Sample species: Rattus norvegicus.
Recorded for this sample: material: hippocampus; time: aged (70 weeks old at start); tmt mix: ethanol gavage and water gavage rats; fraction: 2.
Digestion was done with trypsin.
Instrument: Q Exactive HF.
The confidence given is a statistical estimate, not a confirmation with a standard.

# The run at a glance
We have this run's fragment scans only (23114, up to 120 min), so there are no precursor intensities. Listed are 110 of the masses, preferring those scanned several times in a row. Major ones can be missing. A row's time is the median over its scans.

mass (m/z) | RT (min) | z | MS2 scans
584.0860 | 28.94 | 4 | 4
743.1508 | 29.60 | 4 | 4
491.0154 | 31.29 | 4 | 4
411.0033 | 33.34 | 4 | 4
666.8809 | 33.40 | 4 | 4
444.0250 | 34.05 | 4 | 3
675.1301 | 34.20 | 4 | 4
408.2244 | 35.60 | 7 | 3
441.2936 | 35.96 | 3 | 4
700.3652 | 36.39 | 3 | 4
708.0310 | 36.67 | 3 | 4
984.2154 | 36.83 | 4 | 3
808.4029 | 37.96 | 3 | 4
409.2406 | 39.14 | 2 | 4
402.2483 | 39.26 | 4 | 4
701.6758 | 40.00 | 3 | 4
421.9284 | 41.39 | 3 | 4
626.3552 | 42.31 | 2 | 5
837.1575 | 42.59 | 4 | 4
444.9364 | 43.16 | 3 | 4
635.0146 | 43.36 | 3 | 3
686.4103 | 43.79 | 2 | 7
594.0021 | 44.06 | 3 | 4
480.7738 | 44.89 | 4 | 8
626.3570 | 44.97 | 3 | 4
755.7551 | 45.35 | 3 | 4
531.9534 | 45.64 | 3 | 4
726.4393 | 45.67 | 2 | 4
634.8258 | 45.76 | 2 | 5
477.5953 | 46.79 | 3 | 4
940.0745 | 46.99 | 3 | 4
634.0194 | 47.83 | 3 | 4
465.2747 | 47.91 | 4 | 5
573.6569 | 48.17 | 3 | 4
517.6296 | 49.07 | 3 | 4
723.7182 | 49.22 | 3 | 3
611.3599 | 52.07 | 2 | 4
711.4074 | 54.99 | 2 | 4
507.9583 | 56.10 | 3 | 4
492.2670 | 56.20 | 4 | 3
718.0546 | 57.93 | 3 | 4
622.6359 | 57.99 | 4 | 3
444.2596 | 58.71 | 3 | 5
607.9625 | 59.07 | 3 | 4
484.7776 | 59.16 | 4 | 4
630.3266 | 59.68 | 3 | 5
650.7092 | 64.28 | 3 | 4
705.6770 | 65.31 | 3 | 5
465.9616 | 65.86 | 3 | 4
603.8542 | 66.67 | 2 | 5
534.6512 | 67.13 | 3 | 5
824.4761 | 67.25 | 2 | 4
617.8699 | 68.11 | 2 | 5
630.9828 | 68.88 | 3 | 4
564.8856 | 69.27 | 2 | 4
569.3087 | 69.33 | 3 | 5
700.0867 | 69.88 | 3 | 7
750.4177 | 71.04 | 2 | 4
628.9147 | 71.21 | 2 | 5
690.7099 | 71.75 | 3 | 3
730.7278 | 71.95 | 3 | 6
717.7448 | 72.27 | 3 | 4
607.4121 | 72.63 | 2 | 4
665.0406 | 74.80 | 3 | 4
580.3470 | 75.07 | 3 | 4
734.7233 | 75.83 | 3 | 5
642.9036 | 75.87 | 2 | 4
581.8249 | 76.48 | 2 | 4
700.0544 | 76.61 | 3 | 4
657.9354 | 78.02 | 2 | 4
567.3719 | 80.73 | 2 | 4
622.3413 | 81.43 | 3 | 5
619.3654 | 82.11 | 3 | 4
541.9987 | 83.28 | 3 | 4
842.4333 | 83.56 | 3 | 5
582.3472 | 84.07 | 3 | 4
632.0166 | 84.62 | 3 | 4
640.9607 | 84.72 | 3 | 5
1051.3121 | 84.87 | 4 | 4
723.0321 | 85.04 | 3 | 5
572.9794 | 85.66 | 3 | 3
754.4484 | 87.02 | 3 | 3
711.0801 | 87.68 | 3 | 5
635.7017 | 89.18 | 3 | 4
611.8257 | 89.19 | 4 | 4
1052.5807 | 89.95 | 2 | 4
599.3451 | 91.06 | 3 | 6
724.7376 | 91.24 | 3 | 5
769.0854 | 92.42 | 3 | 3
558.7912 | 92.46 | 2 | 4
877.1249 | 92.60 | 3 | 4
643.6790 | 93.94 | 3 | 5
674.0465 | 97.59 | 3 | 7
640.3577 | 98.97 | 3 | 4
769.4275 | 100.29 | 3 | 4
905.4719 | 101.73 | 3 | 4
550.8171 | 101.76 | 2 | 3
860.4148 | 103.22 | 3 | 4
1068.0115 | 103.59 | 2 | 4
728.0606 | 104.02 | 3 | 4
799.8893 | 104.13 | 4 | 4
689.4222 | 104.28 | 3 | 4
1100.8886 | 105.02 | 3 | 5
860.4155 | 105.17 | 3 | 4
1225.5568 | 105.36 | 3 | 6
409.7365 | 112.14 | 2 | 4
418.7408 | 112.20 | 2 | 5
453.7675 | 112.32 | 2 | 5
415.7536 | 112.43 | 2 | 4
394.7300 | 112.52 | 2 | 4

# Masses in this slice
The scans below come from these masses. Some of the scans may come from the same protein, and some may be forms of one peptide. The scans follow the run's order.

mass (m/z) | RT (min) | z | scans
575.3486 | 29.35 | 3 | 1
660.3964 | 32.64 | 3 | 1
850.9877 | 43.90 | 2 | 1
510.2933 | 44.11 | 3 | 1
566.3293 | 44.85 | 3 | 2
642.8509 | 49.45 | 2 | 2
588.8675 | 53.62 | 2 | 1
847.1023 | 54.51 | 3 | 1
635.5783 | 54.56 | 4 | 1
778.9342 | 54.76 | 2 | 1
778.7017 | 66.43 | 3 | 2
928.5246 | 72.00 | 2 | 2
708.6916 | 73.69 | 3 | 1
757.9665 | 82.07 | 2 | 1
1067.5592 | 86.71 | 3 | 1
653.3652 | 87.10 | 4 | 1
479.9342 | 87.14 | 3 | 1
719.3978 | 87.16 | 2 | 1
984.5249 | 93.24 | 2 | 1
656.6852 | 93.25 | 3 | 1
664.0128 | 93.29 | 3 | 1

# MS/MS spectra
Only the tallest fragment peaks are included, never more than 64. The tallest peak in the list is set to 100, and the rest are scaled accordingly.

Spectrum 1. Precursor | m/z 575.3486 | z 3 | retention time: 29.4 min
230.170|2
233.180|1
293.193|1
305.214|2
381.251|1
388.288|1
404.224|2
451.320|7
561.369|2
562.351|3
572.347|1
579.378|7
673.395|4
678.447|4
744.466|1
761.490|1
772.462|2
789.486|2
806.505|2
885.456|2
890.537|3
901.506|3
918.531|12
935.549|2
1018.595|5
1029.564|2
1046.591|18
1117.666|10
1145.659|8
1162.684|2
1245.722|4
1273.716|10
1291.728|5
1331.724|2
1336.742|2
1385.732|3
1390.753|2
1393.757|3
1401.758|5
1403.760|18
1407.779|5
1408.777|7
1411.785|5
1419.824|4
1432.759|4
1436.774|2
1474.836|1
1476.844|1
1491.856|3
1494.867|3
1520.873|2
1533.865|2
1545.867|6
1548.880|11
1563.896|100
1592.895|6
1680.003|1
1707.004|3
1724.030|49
Match: [TMTpro]-RQTVEQVQK[TMTpro]
Assignment confidence: confident
From: PHD finger protein 24 (Phf24, A0A8I6GMB9)
Fragment annotation: {"1724.030": "parent", "1046.591": "b6", "918.531": "b5", "1273.716": "b8", "1117.666": "a7", "1145.659": "b7", "451.320": "y1", "579.378": "y2", "1018.595": "a6", "678.447": "y3", "1245.722": "y8-H2O", "673.395": "b3-NH3", "562.351": "y2-NH3", "890.537": "a5", "901.506": "b5-NH3", "1029.564": "b6-NH3", "772.462": "b4-NH3", "305.214": "cleaved tag", "806.505": "y4", "935.549": "y5", "789.486": "b4", "561.369": "y2-H2O", "761.490": "a4", "572.347": "b2-NH3"}

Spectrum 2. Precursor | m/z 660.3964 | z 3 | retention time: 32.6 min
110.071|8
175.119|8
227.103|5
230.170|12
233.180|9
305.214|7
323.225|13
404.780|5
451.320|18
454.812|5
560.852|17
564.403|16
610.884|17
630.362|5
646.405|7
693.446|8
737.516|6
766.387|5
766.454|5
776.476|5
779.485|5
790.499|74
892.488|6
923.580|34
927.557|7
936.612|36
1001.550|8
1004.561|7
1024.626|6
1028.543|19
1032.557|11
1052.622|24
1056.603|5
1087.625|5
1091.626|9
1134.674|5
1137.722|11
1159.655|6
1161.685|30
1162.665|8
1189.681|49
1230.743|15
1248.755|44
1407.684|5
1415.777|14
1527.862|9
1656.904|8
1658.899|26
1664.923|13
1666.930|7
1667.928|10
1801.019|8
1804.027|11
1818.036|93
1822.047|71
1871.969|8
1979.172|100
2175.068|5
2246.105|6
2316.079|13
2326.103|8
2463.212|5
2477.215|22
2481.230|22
Match: [TMTpro]-K[TMTpro]ADEHPELK[TMTpro]
Assignment confidence: confident
From: A-kinase anchor protein SPHKAP (Sphkap, P0C6C0)
Fragment annotation: {"1979.172": "parent", "790.499": "y4", "1189.681": "b5", "923.580": "b3", "1161.685": "a5", "1052.622": "b4", "451.320": "y1", "564.403": "y2", "1415.777": "b7", "693.446": "y3", "110.071": "immonium H", "305.214": "cleaved tag", "927.557": "y5", "1024.626": "a4", "737.516": "b1", "404.780": "b2^2", "1056.603": "y6"}

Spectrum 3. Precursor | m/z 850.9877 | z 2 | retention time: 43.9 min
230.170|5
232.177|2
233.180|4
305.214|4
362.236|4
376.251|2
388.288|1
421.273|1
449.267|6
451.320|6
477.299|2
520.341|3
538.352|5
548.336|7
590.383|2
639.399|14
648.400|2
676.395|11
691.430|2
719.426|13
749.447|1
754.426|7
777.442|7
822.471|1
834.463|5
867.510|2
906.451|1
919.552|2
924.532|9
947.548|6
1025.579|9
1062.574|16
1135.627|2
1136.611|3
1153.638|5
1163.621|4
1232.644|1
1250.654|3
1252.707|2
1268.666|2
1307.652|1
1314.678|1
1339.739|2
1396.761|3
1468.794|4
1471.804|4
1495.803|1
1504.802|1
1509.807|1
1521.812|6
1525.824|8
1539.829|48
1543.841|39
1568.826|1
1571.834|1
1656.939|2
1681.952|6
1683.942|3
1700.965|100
Match: [TMTpro]-GSVQTGLDTSK[TMTpro]
Assignment confidence: confident
From: Perilipin 4 (Plin4, M0R7S5)
Fragment annotation: {"1700.965": "parent", "1062.574": "b8", "639.399": "y3", "676.395": "b4", "1025.579": "y7", "924.532": "y6", "548.336": "b3", "754.426": "y4", "777.442": "b5", "449.267": "b2", "451.320": "y1", "947.548": "b7", "1153.638": "y8", "538.352": "y2", "834.463": "b6", "305.214": "cleaved tag", "1163.621": "b9", "362.236": "b1", "520.341": "a3", "1250.654": "b10", "1136.611": "y8-NH3", "867.510": "y5", "1252.707": "y9", "1339.739": "y10", "919.552": "a7", "1135.627": "y8-H2O", "648.400": "a4", "421.273": "a2", "749.447": "a5", "1232.644": "b10-H2O"}

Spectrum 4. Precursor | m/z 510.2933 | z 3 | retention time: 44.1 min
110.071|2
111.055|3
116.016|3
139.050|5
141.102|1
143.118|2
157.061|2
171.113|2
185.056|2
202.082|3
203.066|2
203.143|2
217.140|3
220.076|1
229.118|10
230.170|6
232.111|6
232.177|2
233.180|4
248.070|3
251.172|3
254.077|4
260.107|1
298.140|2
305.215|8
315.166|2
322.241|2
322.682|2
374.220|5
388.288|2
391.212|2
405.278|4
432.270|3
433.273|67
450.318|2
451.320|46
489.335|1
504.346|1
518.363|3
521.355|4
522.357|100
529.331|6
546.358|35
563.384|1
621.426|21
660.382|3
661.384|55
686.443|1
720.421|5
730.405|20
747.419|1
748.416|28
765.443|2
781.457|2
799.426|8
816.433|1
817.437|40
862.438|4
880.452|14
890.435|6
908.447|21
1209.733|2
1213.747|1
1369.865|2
Match: [TMTpro]-QLDSC[Carbamidomethyl]VAK[TMTpro]
Assignment confidence: confident
From: Protein FAM136A (Fam136a, B0BN94)
Fragment annotation: {"522.357": "y2", "433.273": "b1", "661.384": "b3", "451.320": "y1", "546.358": "b2", "748.416": "b4", "621.426": "y3", "908.447": "b5", "730.405": "b4-H2O", "880.452": "a5", "229.118": "LD internal", "305.215": "cleaved tag", "529.331": "b2-NH3", "232.111": "C[Carbamidomethyl]V-CO internal", "890.435": "b5-H2O", "720.421": "a4", "405.278": "a1", "248.070": "SC[Carbamidomethyl] internal", "518.363": "a2", "203.066": "DS internal", "781.457": "y4", "143.118": "VA-CO internal", "185.056": "DS-H2O internal", "171.113": "VA internal", "504.346": "y2-H2O", "260.107": "C[Carbamidomethyl]V internal", "220.076": "SC[Carbamidomethyl]-CO internal"}

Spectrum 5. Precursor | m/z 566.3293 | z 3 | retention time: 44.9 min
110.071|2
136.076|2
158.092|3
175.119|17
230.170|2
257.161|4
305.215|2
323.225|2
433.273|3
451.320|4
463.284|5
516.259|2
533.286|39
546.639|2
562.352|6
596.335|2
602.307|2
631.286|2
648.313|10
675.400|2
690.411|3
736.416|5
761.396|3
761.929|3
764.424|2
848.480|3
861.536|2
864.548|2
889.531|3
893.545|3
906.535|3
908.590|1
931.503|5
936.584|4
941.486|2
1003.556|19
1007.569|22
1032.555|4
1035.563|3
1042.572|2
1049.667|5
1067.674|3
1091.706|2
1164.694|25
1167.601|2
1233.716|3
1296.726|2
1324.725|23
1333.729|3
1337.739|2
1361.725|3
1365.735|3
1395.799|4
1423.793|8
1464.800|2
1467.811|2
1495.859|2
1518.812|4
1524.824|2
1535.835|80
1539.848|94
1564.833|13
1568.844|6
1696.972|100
Match: [TMTpro]-GTVQTGLDT[Dehydrated]SK[TMTpro]
Assignment confidence: unlikely
Alternative assignments: [TMTpro]-GTVQTGLDTS[Dehydrated]K[TMTpro] - unlikely; [TMTpro]-GTVQTGLD[Dehydrated]TSK[TMTpro] - unlikely
The fragments leave the site open.
From: Perilipin 4 (Plin4, M0R7S5), if the peptide is right
Fragment annotation, taking the likeliest candidate: {"1696.972": "parent", "1007.569": "y7", "562.352": "b3", "736.416": "y4", "463.284": "b2", "451.320": "y1", "690.411": "b4", "848.480": "b6", "305.215": "cleaved tag"}

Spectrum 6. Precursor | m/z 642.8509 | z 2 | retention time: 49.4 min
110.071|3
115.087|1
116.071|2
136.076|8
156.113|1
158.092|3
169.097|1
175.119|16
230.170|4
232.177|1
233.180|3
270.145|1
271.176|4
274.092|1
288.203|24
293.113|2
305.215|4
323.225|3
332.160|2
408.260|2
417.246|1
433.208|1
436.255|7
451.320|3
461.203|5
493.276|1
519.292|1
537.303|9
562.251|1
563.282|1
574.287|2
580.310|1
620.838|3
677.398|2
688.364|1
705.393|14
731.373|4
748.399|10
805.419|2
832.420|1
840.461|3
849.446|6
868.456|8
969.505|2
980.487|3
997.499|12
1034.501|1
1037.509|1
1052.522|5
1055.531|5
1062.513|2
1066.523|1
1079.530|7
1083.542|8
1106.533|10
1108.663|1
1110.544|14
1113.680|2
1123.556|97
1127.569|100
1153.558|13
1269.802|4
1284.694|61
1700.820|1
Match: [TMTpro]-MTPAYEIR
Assignment confidence: confident
From: ATP-dependent RNA helicase A (Dhx9, A0A8I6ABZ7)
Fragment annotation: {"1284.694": "parent", "288.203": "y2", "175.119": "y1", "705.393": "b4", "997.499": "b6", "748.399": "y6", "537.303": "b2", "136.076": "immonium Y", "868.456": "b5", "436.255": "b1", "849.446": "y7", "461.203": "PAYE internal", "271.176": "y2-NH3", "305.215": "cleaved tag", "731.373": "y6-NH3", "158.092": "y1-NH3", "840.461": "a5", "408.260": "a1", "677.398": "a4", "332.160": "PAY internal", "969.505": "a6", "574.287": "PAYEI internal", "433.208": "TPAY internal", "519.292": "b2-H2O", "563.282": "y4-NH3", "832.420": "y7-NH3", "580.310": "y4", "417.246": "y3", "270.145": "TPA internal"}

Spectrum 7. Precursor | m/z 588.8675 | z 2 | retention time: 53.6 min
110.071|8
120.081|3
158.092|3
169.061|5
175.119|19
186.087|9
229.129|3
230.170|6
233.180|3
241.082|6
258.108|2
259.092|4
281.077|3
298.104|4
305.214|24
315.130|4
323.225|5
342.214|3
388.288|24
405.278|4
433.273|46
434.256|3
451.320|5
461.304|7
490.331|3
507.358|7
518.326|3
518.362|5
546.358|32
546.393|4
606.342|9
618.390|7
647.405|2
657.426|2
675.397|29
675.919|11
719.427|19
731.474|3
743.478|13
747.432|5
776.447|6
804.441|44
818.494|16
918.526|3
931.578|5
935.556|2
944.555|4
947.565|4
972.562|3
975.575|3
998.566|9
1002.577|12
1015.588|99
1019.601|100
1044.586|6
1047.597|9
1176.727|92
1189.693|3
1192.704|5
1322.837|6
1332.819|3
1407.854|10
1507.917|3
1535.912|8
Match: [TMTpro]-EATLVLAR
Assignment confidence: probable
From: A-kinase anchor protein SPHKAP (Sphkap, P0C6C0)
Fragment annotation: {"1176.727": "parent", "305.214": "cleaved tag", "719.427": "b4", "175.119": "y1", "818.494": "b5", "743.478": "y7", "606.342": "b3", "931.578": "b6", "158.092": "y1-NH3", "229.129": "y2-NH3", "342.214": "y3-NH3", "434.256": "b1"}

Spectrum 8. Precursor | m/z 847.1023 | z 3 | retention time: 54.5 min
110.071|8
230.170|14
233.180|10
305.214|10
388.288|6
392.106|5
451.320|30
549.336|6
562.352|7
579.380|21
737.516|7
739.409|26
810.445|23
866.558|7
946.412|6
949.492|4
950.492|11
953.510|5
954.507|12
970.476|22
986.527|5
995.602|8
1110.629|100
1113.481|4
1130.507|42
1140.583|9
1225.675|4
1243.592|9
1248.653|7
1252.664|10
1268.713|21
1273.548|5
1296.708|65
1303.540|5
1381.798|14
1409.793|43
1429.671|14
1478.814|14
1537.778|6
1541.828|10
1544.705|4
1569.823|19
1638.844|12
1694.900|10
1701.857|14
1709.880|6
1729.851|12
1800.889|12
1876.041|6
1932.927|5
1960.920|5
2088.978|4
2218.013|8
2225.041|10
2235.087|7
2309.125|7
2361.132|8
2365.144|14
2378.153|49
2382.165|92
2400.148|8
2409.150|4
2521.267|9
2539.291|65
Match: [TMTpro]-K[TMTpro]EEDWIC[Carbamidomethyl]C[Carbamidomethyl]AC[Carbamidomethyl]QK[TMTpro]
Assignment confidence: confident
From: Myelin-associated oligodendrocyte basic protein (Mobp, Q63327)
Fragment annotation: {"1110.629": "b4", "1296.708": "b5", "2539.291": "parent", "1409.793": "b6", "1130.507": "y6", "451.320": "y1", "739.409": "y3", "810.445": "y4", "970.476": "y5", "1268.713": "a5", "579.380": "y2", "1569.823": "b7", "1429.671": "y8", "1381.798": "a6", "1701.857": "a8", "1729.851": "b8", "1800.889": "b9", "305.214": "cleaved tag", "1541.828": "a7", "1243.592": "y7", "995.602": "b3", "737.516": "b1", "866.558": "b2", "562.352": "y2-NH3", "392.106": "C[Carbamidomethyl]C[Carbamidomethyl]A internal", "1932.927": "a10", "1960.920": "b10", "1544.705": "y9", "2088.978": "b11", "1113.481": "y6-NH3"}

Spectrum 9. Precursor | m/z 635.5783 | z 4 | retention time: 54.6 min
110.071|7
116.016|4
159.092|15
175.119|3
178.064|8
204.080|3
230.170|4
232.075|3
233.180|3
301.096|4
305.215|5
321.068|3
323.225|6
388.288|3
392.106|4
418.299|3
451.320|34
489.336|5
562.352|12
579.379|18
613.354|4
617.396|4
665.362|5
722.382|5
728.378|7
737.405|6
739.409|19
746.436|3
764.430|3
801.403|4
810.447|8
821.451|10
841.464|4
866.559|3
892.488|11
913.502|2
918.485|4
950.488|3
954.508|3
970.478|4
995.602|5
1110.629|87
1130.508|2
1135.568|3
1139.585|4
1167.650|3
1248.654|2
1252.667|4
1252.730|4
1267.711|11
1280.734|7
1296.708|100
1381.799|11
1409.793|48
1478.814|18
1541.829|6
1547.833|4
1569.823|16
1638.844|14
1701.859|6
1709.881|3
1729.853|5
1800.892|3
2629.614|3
The same neutral mass as scan 8, at another charge and at about the same time. Recurring here: that scan's b8, b9, y1, y2, y3, y4, y5 and y6.
Match: [TMTpro]-K[TMTpro]EEDWIC[Carbamidomethyl]C[Carbamidomethyl]AC[Carbamidomethyl]QK[TMTpro]
Assignment confidence: confident
From: Myelin-associated oligodendrocyte basic protein (Mobp, Q63327)
Fragment annotation: {"1296.708": "b5", "1110.629": "b4", "1409.793": "b6", "451.320": "y1", "739.409": "y3", "579.379": "y2", "1569.823": "b7", "159.092": "immonium W", "562.352": "y2-NH3", "1381.799": "a6", "810.447": "y4", "1701.859": "a8", "1541.829": "a7", "1729.853": "b8", "305.215": "cleaved tag", "722.382": "y3-NH3", "995.602": "b3", "970.478": "y5", "392.106": "C[Carbamidomethyl]C[Carbamidomethyl]A internal", "204.080": "C[Carbamidomethyl]A-CO internal", "321.068": "C[Carbamidomethyl]C[Carbamidomethyl] internal", "866.559": "b2", "1800.892": "b9", "232.075": "C[Carbamidomethyl]A internal", "1130.508": "y6"}

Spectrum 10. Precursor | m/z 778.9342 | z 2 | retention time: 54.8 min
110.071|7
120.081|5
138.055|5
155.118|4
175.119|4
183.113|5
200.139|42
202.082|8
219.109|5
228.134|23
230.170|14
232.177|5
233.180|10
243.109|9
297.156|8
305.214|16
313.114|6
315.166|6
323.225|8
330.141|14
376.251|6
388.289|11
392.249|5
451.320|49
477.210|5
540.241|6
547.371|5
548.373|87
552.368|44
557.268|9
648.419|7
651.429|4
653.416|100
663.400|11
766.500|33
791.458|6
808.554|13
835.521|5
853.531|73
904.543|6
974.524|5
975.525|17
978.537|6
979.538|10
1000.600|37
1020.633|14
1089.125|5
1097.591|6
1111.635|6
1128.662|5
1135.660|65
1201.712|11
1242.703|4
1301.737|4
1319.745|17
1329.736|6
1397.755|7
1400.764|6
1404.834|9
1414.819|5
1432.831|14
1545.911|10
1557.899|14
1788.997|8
Match: NISNQFSITTK[TMTpro]
Assignment confidence: confident
From: Secernin 3 (Scrn3, A0A0G2K189)
Fragment annotation: {"653.416": "y3", "853.531": "y5", "451.320": "y1", "552.368": "y2", "200.139": "a2", "1000.600": "y6", "766.500": "y4", "228.134": "b2", "305.214": "cleaved tag", "330.141": "SNQ internal", "557.268": "b5", "243.109": "NQ internal", "202.082": "SN internal", "297.156": "b3-H2O", "540.241": "b5-NH3", "1111.635": "y7-NH3", "315.166": "b3", "1329.736": "y9", "1128.662": "y7", "120.081": "immonium F", "477.210": "SNQF internal", "835.521": "y5-H2O", "1242.703": "y8"}

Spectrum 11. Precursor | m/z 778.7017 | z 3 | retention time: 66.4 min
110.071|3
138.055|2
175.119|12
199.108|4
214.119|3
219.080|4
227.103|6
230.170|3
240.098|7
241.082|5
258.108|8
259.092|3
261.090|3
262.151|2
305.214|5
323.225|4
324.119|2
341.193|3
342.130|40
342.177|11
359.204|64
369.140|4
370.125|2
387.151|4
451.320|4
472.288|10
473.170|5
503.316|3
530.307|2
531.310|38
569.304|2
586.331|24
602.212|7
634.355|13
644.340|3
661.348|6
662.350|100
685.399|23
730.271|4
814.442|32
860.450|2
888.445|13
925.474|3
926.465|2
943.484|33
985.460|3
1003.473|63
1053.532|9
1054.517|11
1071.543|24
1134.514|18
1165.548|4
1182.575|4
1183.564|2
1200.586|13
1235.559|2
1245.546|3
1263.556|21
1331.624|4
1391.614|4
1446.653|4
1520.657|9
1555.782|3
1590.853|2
Match: [TMTpro]-PEMPEDMEQEEVNIPSR
Assignment confidence: confident
From: Methionine adenosyltransferase 2 subunit beta (rCG_33311, A6HDK3)
Fragment annotation: {"662.350": "b3", "359.204": "y3", "1003.473": "b6", "342.130": "PED internal", "531.310": "b2", "943.484": "y8", "814.442": "y7", "586.331": "y5", "1071.543": "y9", "685.399": "y6", "1263.556": "b8", "1134.514": "b7", "634.355": "a3", "1200.586": "y10", "888.445": "b5", "175.119": "y1", "342.177": "y3-NH3", "1054.517": "y9-NH3", "472.288": "y4", "1053.532": "y9-H2O", "1520.657": "b10", "258.108": "EQ internal", "240.098": "EQ-H2O internal", "602.212": "PEDME internal", "227.103": "PE internal", "305.214": "cleaved tag", "473.170": "MPED internal", "241.082": "EE-H2O internal", "1391.614": "b9", "1446.653": "y12", "387.151": "EQE internal", "1331.624": "y11", "199.108": "PE-CO internal", "1182.575": "y10-H2O", "730.271": "PEDMEQ internal", "369.140": "EQE-H2O internal", "503.316": "a2", "925.474": "y8-H2O", "261.090": "EM internal", "259.092": "EE internal", "341.193": "y3-H2O", "1245.546": "b8-H2O", "214.119": "VN internal", "985.460": "b6-H2O", "644.340": "b3-H2O", "1235.559": "a8", "262.151": "y2", "569.304": "y5-NH3", "1183.564": "y10-NH3", "324.119": "PED-H2O internal", "860.450": "a5", "926.465": "y8-NH3"}

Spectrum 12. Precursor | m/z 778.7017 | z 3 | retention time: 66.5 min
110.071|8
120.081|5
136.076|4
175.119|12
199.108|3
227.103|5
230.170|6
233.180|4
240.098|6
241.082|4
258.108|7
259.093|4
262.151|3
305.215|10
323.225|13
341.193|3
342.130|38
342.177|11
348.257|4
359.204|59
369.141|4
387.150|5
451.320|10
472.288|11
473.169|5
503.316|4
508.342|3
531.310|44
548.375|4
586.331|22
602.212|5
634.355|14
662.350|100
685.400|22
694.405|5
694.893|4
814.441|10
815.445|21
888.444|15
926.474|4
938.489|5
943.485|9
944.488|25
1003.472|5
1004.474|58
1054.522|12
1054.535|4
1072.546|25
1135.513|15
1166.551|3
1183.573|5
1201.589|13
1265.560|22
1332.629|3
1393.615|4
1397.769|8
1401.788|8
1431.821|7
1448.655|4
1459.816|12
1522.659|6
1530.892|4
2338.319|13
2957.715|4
The same precursor as scan 11 and at about the same time. Recurring here: that scan's y1, y2, y3, y4, y5, y6, y7 and y8.
Match: [TMTpro]-PEMPEDMEQEEVNIPSR
Assignment confidence: confident
From: Methionine adenosyltransferase 2 subunit beta (rCG_33311, A6HDK3)
Fragment annotation: {"662.350": "b3", "359.204": "y3", "531.310": "b2", "342.130": "PED internal", "685.400": "y6", "586.331": "y5", "888.444": "b5", "634.355": "a3", "1054.522": "y9-NH3", "175.119": "y1", "472.288": "y4", "342.177": "y3-NH3", "814.441": "y7", "305.215": "cleaved tag", "943.485": "y8", "258.108": "EQ internal", "240.098": "EQ-H2O internal", "1003.472": "b6", "227.103": "PE internal", "602.212": "PEDME internal", "473.169": "MPED internal", "387.150": "EQE internal", "503.316": "a2", "241.082": "EE-H2O internal", "369.141": "EQE-H2O internal", "259.093": "EE internal", "341.193": "y3-H2O", "199.108": "PE-CO internal", "262.151": "y2"}

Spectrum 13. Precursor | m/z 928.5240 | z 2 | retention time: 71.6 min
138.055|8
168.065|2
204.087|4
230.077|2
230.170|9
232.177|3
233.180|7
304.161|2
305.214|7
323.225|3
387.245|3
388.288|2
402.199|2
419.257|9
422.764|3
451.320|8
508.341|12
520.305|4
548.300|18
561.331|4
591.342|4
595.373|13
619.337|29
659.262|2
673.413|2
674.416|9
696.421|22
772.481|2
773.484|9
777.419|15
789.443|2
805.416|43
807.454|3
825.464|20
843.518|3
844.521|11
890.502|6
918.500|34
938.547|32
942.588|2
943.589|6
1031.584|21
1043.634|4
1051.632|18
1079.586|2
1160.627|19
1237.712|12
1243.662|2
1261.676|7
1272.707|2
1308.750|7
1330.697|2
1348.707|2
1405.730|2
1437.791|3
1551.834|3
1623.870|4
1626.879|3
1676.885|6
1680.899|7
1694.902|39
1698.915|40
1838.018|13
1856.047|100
Match: [TMTpro]-NEAWILETSGK[TMTpro]
Assignment confidence: confident
From: Secernin 3 (Scrn3, A0A0G2K189)
Fragment annotation: {"1856.047": "parent", "805.416": "b4", "918.500": "b5", "938.547": "y6", "619.337": "b3", "696.421": "y4", "1031.584": "b6", "825.464": "y5", "1160.627": "b7", "1051.632": "y7", "548.300": "b2", "777.419": "a4", "595.373": "y3", "1237.712": "y8", "508.341": "y2", "419.257": "b1", "451.320": "y1", "1261.676": "b8", "305.214": "cleaved tag", "1308.750": "y9", "890.502": "a5", "591.342": "a3", "520.305": "a2", "1437.791": "y10", "807.454": "y5-H2O", "1330.697": "b9-H2O", "1243.662": "b8-H2O", "1348.707": "b9", "1405.730": "b10"}

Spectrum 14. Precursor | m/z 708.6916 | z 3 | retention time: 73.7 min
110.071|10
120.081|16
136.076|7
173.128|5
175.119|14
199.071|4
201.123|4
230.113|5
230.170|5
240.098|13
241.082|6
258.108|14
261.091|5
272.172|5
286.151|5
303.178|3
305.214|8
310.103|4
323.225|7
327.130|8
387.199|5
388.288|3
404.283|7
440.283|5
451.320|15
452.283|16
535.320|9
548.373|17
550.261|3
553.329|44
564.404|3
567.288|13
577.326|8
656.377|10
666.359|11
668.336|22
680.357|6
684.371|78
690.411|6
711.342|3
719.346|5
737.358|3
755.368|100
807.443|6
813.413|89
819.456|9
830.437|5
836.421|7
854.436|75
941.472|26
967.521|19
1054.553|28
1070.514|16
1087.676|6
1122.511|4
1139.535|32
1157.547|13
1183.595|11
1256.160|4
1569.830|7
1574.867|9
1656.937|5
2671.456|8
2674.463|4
Match: [TMTpro]-FTMEQESLVSTYTQR
Assignment confidence: confident
From: A-kinase anchor protein SPHKAP (Sphkap, P0C6C0)
Fragment annotation: {"755.368": "y6", "813.413": "b4", "684.371": "b3", "854.436": "y7", "553.329": "b2", "1139.535": "b7-H2O", "1054.553": "y9", "941.472": "b5", "668.336": "y5", "967.521": "y8", "1070.514": "b6", "120.081": "immonium F", "452.283": "b1", "175.119": "y1", "258.108": "EQ internal", "1157.547": "b7", "567.288": "y4", "240.098": "EQ-H2O internal", "1183.595": "y10", "666.359": "b3-H2O", "656.377": "a3", "535.320": "b2-H2O", "305.214": "cleaved tag", "836.421": "y7-H2O", "136.076": "immonium Y", "173.128": "SL-CO internal", "286.151": "y2-NH3", "387.199": "y3-NH3", "261.091": "ME internal", "230.113": "TQ internal", "201.123": "SL internal", "303.178": "y2", "737.358": "y6-H2O", "550.261": "y4-NH3"}

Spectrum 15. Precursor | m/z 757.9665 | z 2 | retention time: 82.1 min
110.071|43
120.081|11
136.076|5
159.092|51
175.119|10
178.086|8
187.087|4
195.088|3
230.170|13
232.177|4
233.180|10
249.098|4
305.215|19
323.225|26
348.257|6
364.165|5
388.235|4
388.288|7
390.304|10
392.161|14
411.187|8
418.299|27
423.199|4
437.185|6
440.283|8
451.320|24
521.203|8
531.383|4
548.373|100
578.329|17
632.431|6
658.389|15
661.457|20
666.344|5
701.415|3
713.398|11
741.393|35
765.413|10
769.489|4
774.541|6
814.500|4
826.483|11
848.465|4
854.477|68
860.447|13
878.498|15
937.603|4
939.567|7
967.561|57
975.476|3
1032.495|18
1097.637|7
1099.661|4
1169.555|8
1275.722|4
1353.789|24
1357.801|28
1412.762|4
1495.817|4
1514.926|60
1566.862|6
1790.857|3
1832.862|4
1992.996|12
Match: [TMTpro]-LC[Carbamidomethyl]YLLPK[TMTpro]
Assignment confidence: confident
From: Protein phosphatase 4, regulatory subunit 4 (Ppp4r4, A0A8I6ADF5)
Fragment annotation: {"548.373": "y2", "854.477": "b4", "1514.926": "parent", "967.561": "b5", "741.393": "b3", "418.299": "b1", "451.320": "y1", "661.457": "y3", "305.215": "cleaved tag", "578.329": "b2", "826.483": "a4", "713.398": "a3", "390.304": "a1", "939.567": "a5", "1097.637": "y6", "437.185": "C[Carbamidomethyl]YL internal", "774.541": "y4", "136.076": "immonium Y", "937.603": "y5"}

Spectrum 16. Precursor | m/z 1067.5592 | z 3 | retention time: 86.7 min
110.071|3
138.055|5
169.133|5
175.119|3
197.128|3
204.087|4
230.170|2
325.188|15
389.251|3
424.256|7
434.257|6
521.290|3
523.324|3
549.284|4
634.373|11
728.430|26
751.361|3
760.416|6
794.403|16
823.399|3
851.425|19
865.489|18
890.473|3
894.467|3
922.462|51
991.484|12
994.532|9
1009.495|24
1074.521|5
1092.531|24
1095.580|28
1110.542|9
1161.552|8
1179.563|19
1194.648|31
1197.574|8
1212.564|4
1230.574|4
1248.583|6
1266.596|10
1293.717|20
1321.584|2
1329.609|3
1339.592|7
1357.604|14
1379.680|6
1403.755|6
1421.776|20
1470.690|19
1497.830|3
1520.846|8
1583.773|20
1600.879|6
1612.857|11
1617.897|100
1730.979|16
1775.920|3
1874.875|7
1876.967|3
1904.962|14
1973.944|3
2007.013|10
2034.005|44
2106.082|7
Match: [TMTpro]-ESLC[Carbamidomethyl]GASTSC[Carbamidomethyl]LLPVQVVTEHPLELTR
Assignment confidence: confident
From: Protocadherin gamma-C5 (Pcdhgc5, C6JUM5)
Fragment annotation: {"1617.897": "y14", "922.462": "b6", "1194.648": "y10", "1095.580": "y9", "728.430": "y6", "1009.495": "b7", "1092.531": "b8-H2O", "1293.717": "y11", "1583.773": "b12", "1421.776": "y12", "1470.690": "b11", "1179.563": "b9-H2O", "851.425": "b5", "865.489": "y7", "1730.979": "y15", "794.403": "b4", "325.188": "PVQ internal", "1357.604": "b10", "991.484": "b7-H2O", "634.373": "b3", "2007.013": "b16", "1110.542": "b8", "994.532": "y8", "1520.846": "y13", "1197.574": "b9", "2106.082": "b17", "424.256": "PVQV internal", "1339.592": "b10-H2O", "1600.879": "y14-NH3", "1403.755": "y12-H2O", "434.257": "b1", "169.133": "PV-CO internal", "1329.609": "a10", "521.290": "b2", "197.128": "PV internal", "110.071": "immonium H", "389.251": "y3", "523.324": "PVQVV internal", "894.467": "a6", "175.119": "y1"}

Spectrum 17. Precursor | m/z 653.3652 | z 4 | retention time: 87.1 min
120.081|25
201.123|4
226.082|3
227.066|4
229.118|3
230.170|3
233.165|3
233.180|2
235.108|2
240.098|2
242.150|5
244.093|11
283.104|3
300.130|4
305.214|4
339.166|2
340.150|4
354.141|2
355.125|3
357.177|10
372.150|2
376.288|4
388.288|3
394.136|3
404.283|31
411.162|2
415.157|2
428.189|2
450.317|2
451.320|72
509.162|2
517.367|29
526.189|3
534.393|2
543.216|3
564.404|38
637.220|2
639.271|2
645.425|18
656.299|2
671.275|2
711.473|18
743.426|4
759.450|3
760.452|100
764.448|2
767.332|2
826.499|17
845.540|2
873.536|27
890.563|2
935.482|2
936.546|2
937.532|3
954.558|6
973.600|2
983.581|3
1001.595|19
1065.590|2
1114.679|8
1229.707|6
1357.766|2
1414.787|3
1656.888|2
Match: [TMTpro]-VLQDLQLDQGNQQDFIK[TMTpro]
Assignment confidence: confident
From: Leucine zipper transcription factor-like protein 1 (Lztfl1, Q562C6)
Fragment annotation: {"760.452": "b4", "451.320": "y1", "564.404": "y2", "404.283": "b1", "517.367": "b2", "873.536": "b5", "120.081": "immonium F", "1001.595": "b6", "711.473": "y3", "645.425": "b3", "826.499": "y4", "244.093": "QD internal", "357.177": "LQD internal", "1114.679": "b7", "1229.707": "b8", "954.558": "y5", "242.150": "LQ internal", "201.123": "DL-CO internal", "305.214": "cleaved tag", "743.426": "b4-NH3", "376.288": "a1", "300.130": "QGN internal", "1414.787": "b10", "229.118": "DL internal", "937.532": "y5-NH3", "983.581": "b6-H2O", "845.540": "a5", "973.600": "a6", "372.150": "QQD internal", "1357.766": "b9", "1656.888": "b12", "415.157": "DQGN internal", "1065.590": "y6-NH3", "428.189": "QGNQ internal", "936.546": "y5-H2O"}

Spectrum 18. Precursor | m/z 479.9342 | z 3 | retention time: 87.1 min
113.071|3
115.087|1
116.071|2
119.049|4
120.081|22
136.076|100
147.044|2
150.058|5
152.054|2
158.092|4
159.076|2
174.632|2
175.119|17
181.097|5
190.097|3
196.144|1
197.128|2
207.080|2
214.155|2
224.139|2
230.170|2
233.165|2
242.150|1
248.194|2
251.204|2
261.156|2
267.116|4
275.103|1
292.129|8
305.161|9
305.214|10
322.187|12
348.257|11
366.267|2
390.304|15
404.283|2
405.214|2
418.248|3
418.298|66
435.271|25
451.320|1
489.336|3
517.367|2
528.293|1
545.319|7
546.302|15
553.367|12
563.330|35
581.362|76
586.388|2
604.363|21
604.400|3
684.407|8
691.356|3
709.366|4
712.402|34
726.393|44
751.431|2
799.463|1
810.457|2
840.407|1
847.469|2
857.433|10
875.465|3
Match: [TMTpro]-LYMYQLFR
Assignment confidence: confident
From: Glycogen synthase kinase-3 beta (Gsk3b, P18266)
Fragment annotation: {"136.076": "immonium Y", "581.362": "b2", "418.298": "b1", "726.393": "y5", "563.330": "y4", "712.402": "b3", "435.271": "y3", "120.081": "immonium F", "175.119": "y1", "390.304": "a1", "546.302": "y4-NH3", "553.367": "a2", "322.187": "y2", "305.214": "cleaved tag", "857.433": "y6", "305.161": "y2-NH3", "292.129": "YQ internal", "684.407": "a3", "545.319": "y4-H2O", "158.092": "y1-NH3", "709.366": "y5-NH3", "875.465": "b4", "418.248": "y3-NH3", "214.155": "QL-CO internal", "847.469": "a4", "405.214": "YQL internal", "242.150": "QL internal", "840.407": "y6-NH3"}

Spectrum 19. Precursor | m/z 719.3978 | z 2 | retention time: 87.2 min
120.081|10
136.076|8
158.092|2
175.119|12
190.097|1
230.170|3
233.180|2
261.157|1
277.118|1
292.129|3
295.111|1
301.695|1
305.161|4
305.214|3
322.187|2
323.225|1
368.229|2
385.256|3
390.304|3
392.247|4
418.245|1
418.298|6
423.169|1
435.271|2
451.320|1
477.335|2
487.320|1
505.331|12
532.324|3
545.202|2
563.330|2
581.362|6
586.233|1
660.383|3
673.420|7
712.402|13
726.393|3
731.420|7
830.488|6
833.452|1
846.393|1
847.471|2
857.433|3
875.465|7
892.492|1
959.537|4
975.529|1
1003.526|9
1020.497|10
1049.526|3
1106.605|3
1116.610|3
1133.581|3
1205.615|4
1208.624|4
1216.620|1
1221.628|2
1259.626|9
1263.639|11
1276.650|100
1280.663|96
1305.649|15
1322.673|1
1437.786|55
Same neutral mass as scan 18, in a different charge state and at about the same time. The peaks in common include scan 18's b3, b4, y1, y2, y3, y4, y5 and y6.
Match: [TMTpro]-LYMYQLFR
Assignment confidence: confident
From: Glycogen synthase kinase-3 beta (Gsk3b, P18266)
Fragment annotation: {"1437.786": "parent", "712.402": "b3", "175.119": "y1", "1020.497": "y7", "120.081": "immonium F", "1003.526": "b5", "136.076": "immonium Y", "875.465": "b4", "581.362": "b2", "418.298": "b1", "305.161": "y2-NH3", "857.433": "y6", "305.214": "cleaved tag", "390.304": "a1", "726.393": "y5", "1116.610": "b6", "158.092": "y1-NH3", "322.187": "y2", "847.471": "a4", "563.330": "y4", "435.271": "y3", "423.169": "MYQ internal", "418.245": "y3-NH3", "975.529": "a5", "586.233": "YMYQ internal"}

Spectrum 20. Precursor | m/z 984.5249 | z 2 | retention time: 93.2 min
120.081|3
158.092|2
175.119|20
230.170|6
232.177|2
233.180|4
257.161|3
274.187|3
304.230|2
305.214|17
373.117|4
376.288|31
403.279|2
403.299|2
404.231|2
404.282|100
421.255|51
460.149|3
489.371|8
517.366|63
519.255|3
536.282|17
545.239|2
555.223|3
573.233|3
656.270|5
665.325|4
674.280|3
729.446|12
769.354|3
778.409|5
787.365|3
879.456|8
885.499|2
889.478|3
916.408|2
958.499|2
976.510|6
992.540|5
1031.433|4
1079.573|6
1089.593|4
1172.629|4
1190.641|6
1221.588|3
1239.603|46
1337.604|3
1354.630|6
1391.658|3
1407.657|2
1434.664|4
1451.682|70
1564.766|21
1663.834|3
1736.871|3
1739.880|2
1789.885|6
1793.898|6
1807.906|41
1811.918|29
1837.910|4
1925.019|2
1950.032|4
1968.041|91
Match: [TMTpro]-VIPDC[Carbamidomethyl]SLTLEDFVR
Assignment confidence: confident
From: PHD finger protein 24 (Phf24, A0A8I6GMB9)
Fragment annotation: {"404.282": "b1", "1968.041": "parent", "1451.682": "y12", "517.366": "b2", "421.255": "y3", "1239.603": "y10", "376.288": "a1", "1564.766": "y13", "175.119": "y1", "305.214": "cleaved tag", "536.282": "y4", "729.446": "b4", "489.371": "a2", "879.456": "y7", "976.510": "b6", "1354.630": "y11", "1079.573": "y9", "1190.641": "b8", "778.409": "y6", "992.540": "y8", "1172.629": "b8-H2O", "373.117": "PDC[Carbamidomethyl] internal", "1434.664": "y12-NH3", "665.325": "y5", "1089.593": "b7", "573.233": "PDC[Carbamidomethyl]SL internal", "674.280": "PDC[Carbamidomethyl]SLT internal", "889.478": "b5", "1221.588": "y10-H2O", "519.255": "y4-NH3", "274.187": "y2", "460.149": "PDC[Carbamidomethyl]S internal", "120.081": "immonium F", "1337.604": "y11-NH3", "257.161": "y2-NH3", "404.231": "y3-NH3", "958.499": "b6-H2O", "158.092": "y1-NH3"}

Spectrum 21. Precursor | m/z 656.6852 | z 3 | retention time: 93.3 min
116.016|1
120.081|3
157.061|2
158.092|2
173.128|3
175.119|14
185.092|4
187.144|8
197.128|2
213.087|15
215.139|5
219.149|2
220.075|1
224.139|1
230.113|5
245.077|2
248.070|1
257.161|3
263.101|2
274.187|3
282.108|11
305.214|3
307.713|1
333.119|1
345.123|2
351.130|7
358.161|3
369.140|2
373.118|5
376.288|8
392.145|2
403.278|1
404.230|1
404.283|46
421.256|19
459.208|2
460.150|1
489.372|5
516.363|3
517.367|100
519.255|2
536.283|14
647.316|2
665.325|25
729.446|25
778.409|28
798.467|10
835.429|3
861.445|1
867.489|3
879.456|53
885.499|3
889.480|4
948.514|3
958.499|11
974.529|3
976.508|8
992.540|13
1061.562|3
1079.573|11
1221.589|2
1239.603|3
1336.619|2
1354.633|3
Same neutral mass as scan 20, at another charge and at about the same time. Shared peaks include scan 20's y4, y5, y6, y7, y8, y9, y10 and y11.
Match: [TMTpro]-VIPDC[Carbamidomethyl]SLTLEDFVR
Assignment confidence: confident
From: PHD finger protein 24 (Phf24, A0A8I6GMB9)
Fragment annotation: {"517.367": "b2", "879.456": "y7", "404.283": "b1", "778.409": "y6", "729.446": "b4", "665.325": "y5", "421.256": "y3", "213.087": "PD internal", "175.119": "y1", "536.283": "y4", "992.540": "y8", "1079.573": "y9", "958.499": "b6-H2O", "187.144": "LT-CO internal", "976.508": "b6", "376.288": "a1", "215.139": "LT internal", "373.118": "PDC[Carbamidomethyl] internal", "489.372": "a2", "889.480": "b5", "185.092": "PD-CO internal", "257.161": "y2-NH3", "120.081": "immonium F", "1239.603": "y10", "974.529": "y8-H2O", "305.214": "cleaved tag", "948.514": "a6", "274.187": "y2", "1354.633": "y11", "1061.562": "y9-H2O", "358.161": "LED internal", "263.101": "DF internal", "158.092": "y1-NH3", "245.077": "ED internal", "1221.589": "y10-H2O", "1336.619": "y11-H2O", "647.316": "y5-H2O", "392.145": "EDF internal", "519.255": "y4-NH3", "197.128": "LT-H2O internal", "459.208": "TLED internal", "861.445": "y7-H2O", "248.070": "C[Carbamidomethyl]S internal", "220.075": "C[Carbamidomethyl]S-CO internal", "460.150": "PDC[Carbamidomethyl]S internal", "404.230": "y3-NH3"}

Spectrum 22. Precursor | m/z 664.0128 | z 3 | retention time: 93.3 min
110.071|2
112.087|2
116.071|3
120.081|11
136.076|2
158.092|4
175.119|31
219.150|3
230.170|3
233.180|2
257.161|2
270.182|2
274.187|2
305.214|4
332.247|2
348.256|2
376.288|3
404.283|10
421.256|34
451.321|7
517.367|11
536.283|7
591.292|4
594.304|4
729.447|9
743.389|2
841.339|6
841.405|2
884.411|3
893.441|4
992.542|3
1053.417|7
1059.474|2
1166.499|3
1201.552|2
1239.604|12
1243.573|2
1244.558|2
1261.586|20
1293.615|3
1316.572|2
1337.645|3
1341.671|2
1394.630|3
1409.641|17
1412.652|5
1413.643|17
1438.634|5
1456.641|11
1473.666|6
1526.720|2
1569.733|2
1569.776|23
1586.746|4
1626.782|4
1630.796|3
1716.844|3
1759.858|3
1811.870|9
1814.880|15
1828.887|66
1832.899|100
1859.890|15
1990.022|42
Compared with scan 20, the neutral mass is about 21.98 Da heavier. The peaks in common include that scan's b1, b2, y1, y2, y3, y4, y8 and y10. Moved by the same mass: scan 20's y12 to 1473.666, y13 to 1586.746.
Match: [TMTpro]-VIPDC[Carbamidomethyl]SLTLEDFVR with a sodium ion in place of a proton (+21.982 Da); the site is not settled
Assignment confidence: probable
From: PHD finger protein 24 (Phf24, A0A8I6GMB9)
Fragment annotation: {"1990.022": "parent", "421.256": "y3", "175.119": "y1", "1569.776": "b11", "1239.604": "y10", "120.081": "immonium F", "517.367": "b2", "1456.641": "y12-NH3", "404.283": "b1", "536.283": "y4", "1473.666": "y12", "305.214": "cleaved tag", "158.092": "y1-NH3", "893.441": "b5-H2O", "1586.746": "y13", "992.542": "y8", "376.288": "a1", "1716.844": "b12", "257.161": "y2-NH3", "1569.733": "y13-NH3", "274.187": "y2", "112.087": "immonium R-NH3"}

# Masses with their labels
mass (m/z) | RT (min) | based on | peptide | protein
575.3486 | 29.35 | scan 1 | [TMTpro]-RQTVEQVQK[TMTpro] | Phf24
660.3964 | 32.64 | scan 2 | [TMTpro]-K[TMTpro]ADEHPELK[TMTpro] | Sphkap
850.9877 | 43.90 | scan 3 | [TMTpro]-GSVQTGLDTSK[TMTpro] | Plin4
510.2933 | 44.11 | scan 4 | [TMTpro]-QLDSC[Carbamidomethyl]VAK[TMTpro] | Fam136a
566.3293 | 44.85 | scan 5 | [TMTpro]-GTVQTGLDT[Dehydrated]SK[TMTpro] (only a guess) | Plin4, if the peptide is right
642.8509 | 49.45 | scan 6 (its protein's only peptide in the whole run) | [TMTpro]-MTPAYEIR | Dhx9 (rests on one peptide)
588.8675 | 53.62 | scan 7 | [TMTpro]-EATLVLAR | Sphkap
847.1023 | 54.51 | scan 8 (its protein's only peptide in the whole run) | [TMTpro]-K[TMTpro]EEDWIC[Carbamidomethyl]C[Carbamidomethyl]AC[Carbamidomethyl]QK[TMTpro] | Mobp (rests on one peptide)
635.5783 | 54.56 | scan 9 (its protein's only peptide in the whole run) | [TMTpro]-K[TMTpro]EEDWIC[Carbamidomethyl]C[Carbamidomethyl]AC[Carbamidomethyl]QK[TMTpro] | Mobp (rests on one peptide)
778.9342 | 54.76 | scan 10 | NISNQFSITTK[TMTpro] | Scrn3
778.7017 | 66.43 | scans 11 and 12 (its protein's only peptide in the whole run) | [TMTpro]-PEMPEDMEQEEVNIPSR | Methionine adenosyltransferase 2 subunit beta (A6HDK3) (rests on one peptide)
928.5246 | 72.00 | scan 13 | [TMTpro]-NEAWILETSGK[TMTpro] | Scrn3
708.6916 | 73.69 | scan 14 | [TMTpro]-FTMEQESLVSTYTQR | Sphkap
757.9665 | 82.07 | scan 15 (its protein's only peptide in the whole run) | [TMTpro]-LC[Carbamidomethyl]YLLPK[TMTpro] | Ppp4r4 (rests on one peptide)
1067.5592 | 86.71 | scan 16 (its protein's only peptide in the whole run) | [TMTpro]-ESLC[Carbamidomethyl]GASTSC[Carbamidomethyl]LLPVQVVTEHPLELTR | Pcdhgc5 (rests on one peptide)
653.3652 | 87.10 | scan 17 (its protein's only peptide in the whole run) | [TMTpro]-VLQDLQLDQGNQQDFIK[TMTpro] | Lztfl1 (rests on one peptide)
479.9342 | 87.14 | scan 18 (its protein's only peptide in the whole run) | [TMTpro]-LYMYQLFR | Gsk3b (rests on one peptide)
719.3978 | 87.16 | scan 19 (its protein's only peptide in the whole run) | [TMTpro]-LYMYQLFR | Gsk3b (rests on one peptide)
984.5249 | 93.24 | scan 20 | [TMTpro]-VIPDC[Carbamidomethyl]SLTLEDFVR | Phf24
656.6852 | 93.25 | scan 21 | [TMTpro]-VIPDC[Carbamidomethyl]SLTLEDFVR | Phf24
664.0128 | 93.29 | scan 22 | [TMTpro]-VIPDC[Carbamidomethyl]SLTLEDFVR, carrying a sodium ion in place of a proton (+21.982 Da) at an undetermined site | Phf24

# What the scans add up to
- Scans 1, 20, 21 and 22: 2 peptides of PHD finger protein 24 (Phf24, A0A8I6GMB9). These scans cover residues 8-16 and 212-225 of its 400 residues.
- Scans 2, 7 and 14: 3 peptides of A-kinase anchor protein SPHKAP (Sphkap, P0C6C0). These scans cover residues 511-525, 618-625 and 987-995 of its 1683 residues.
- Scans 10 and 13: 2 peptides of Secernin 3 (Scrn3, A0A0G2K189). These scans cover residues 161-171 and 183-193 of its 418 residues.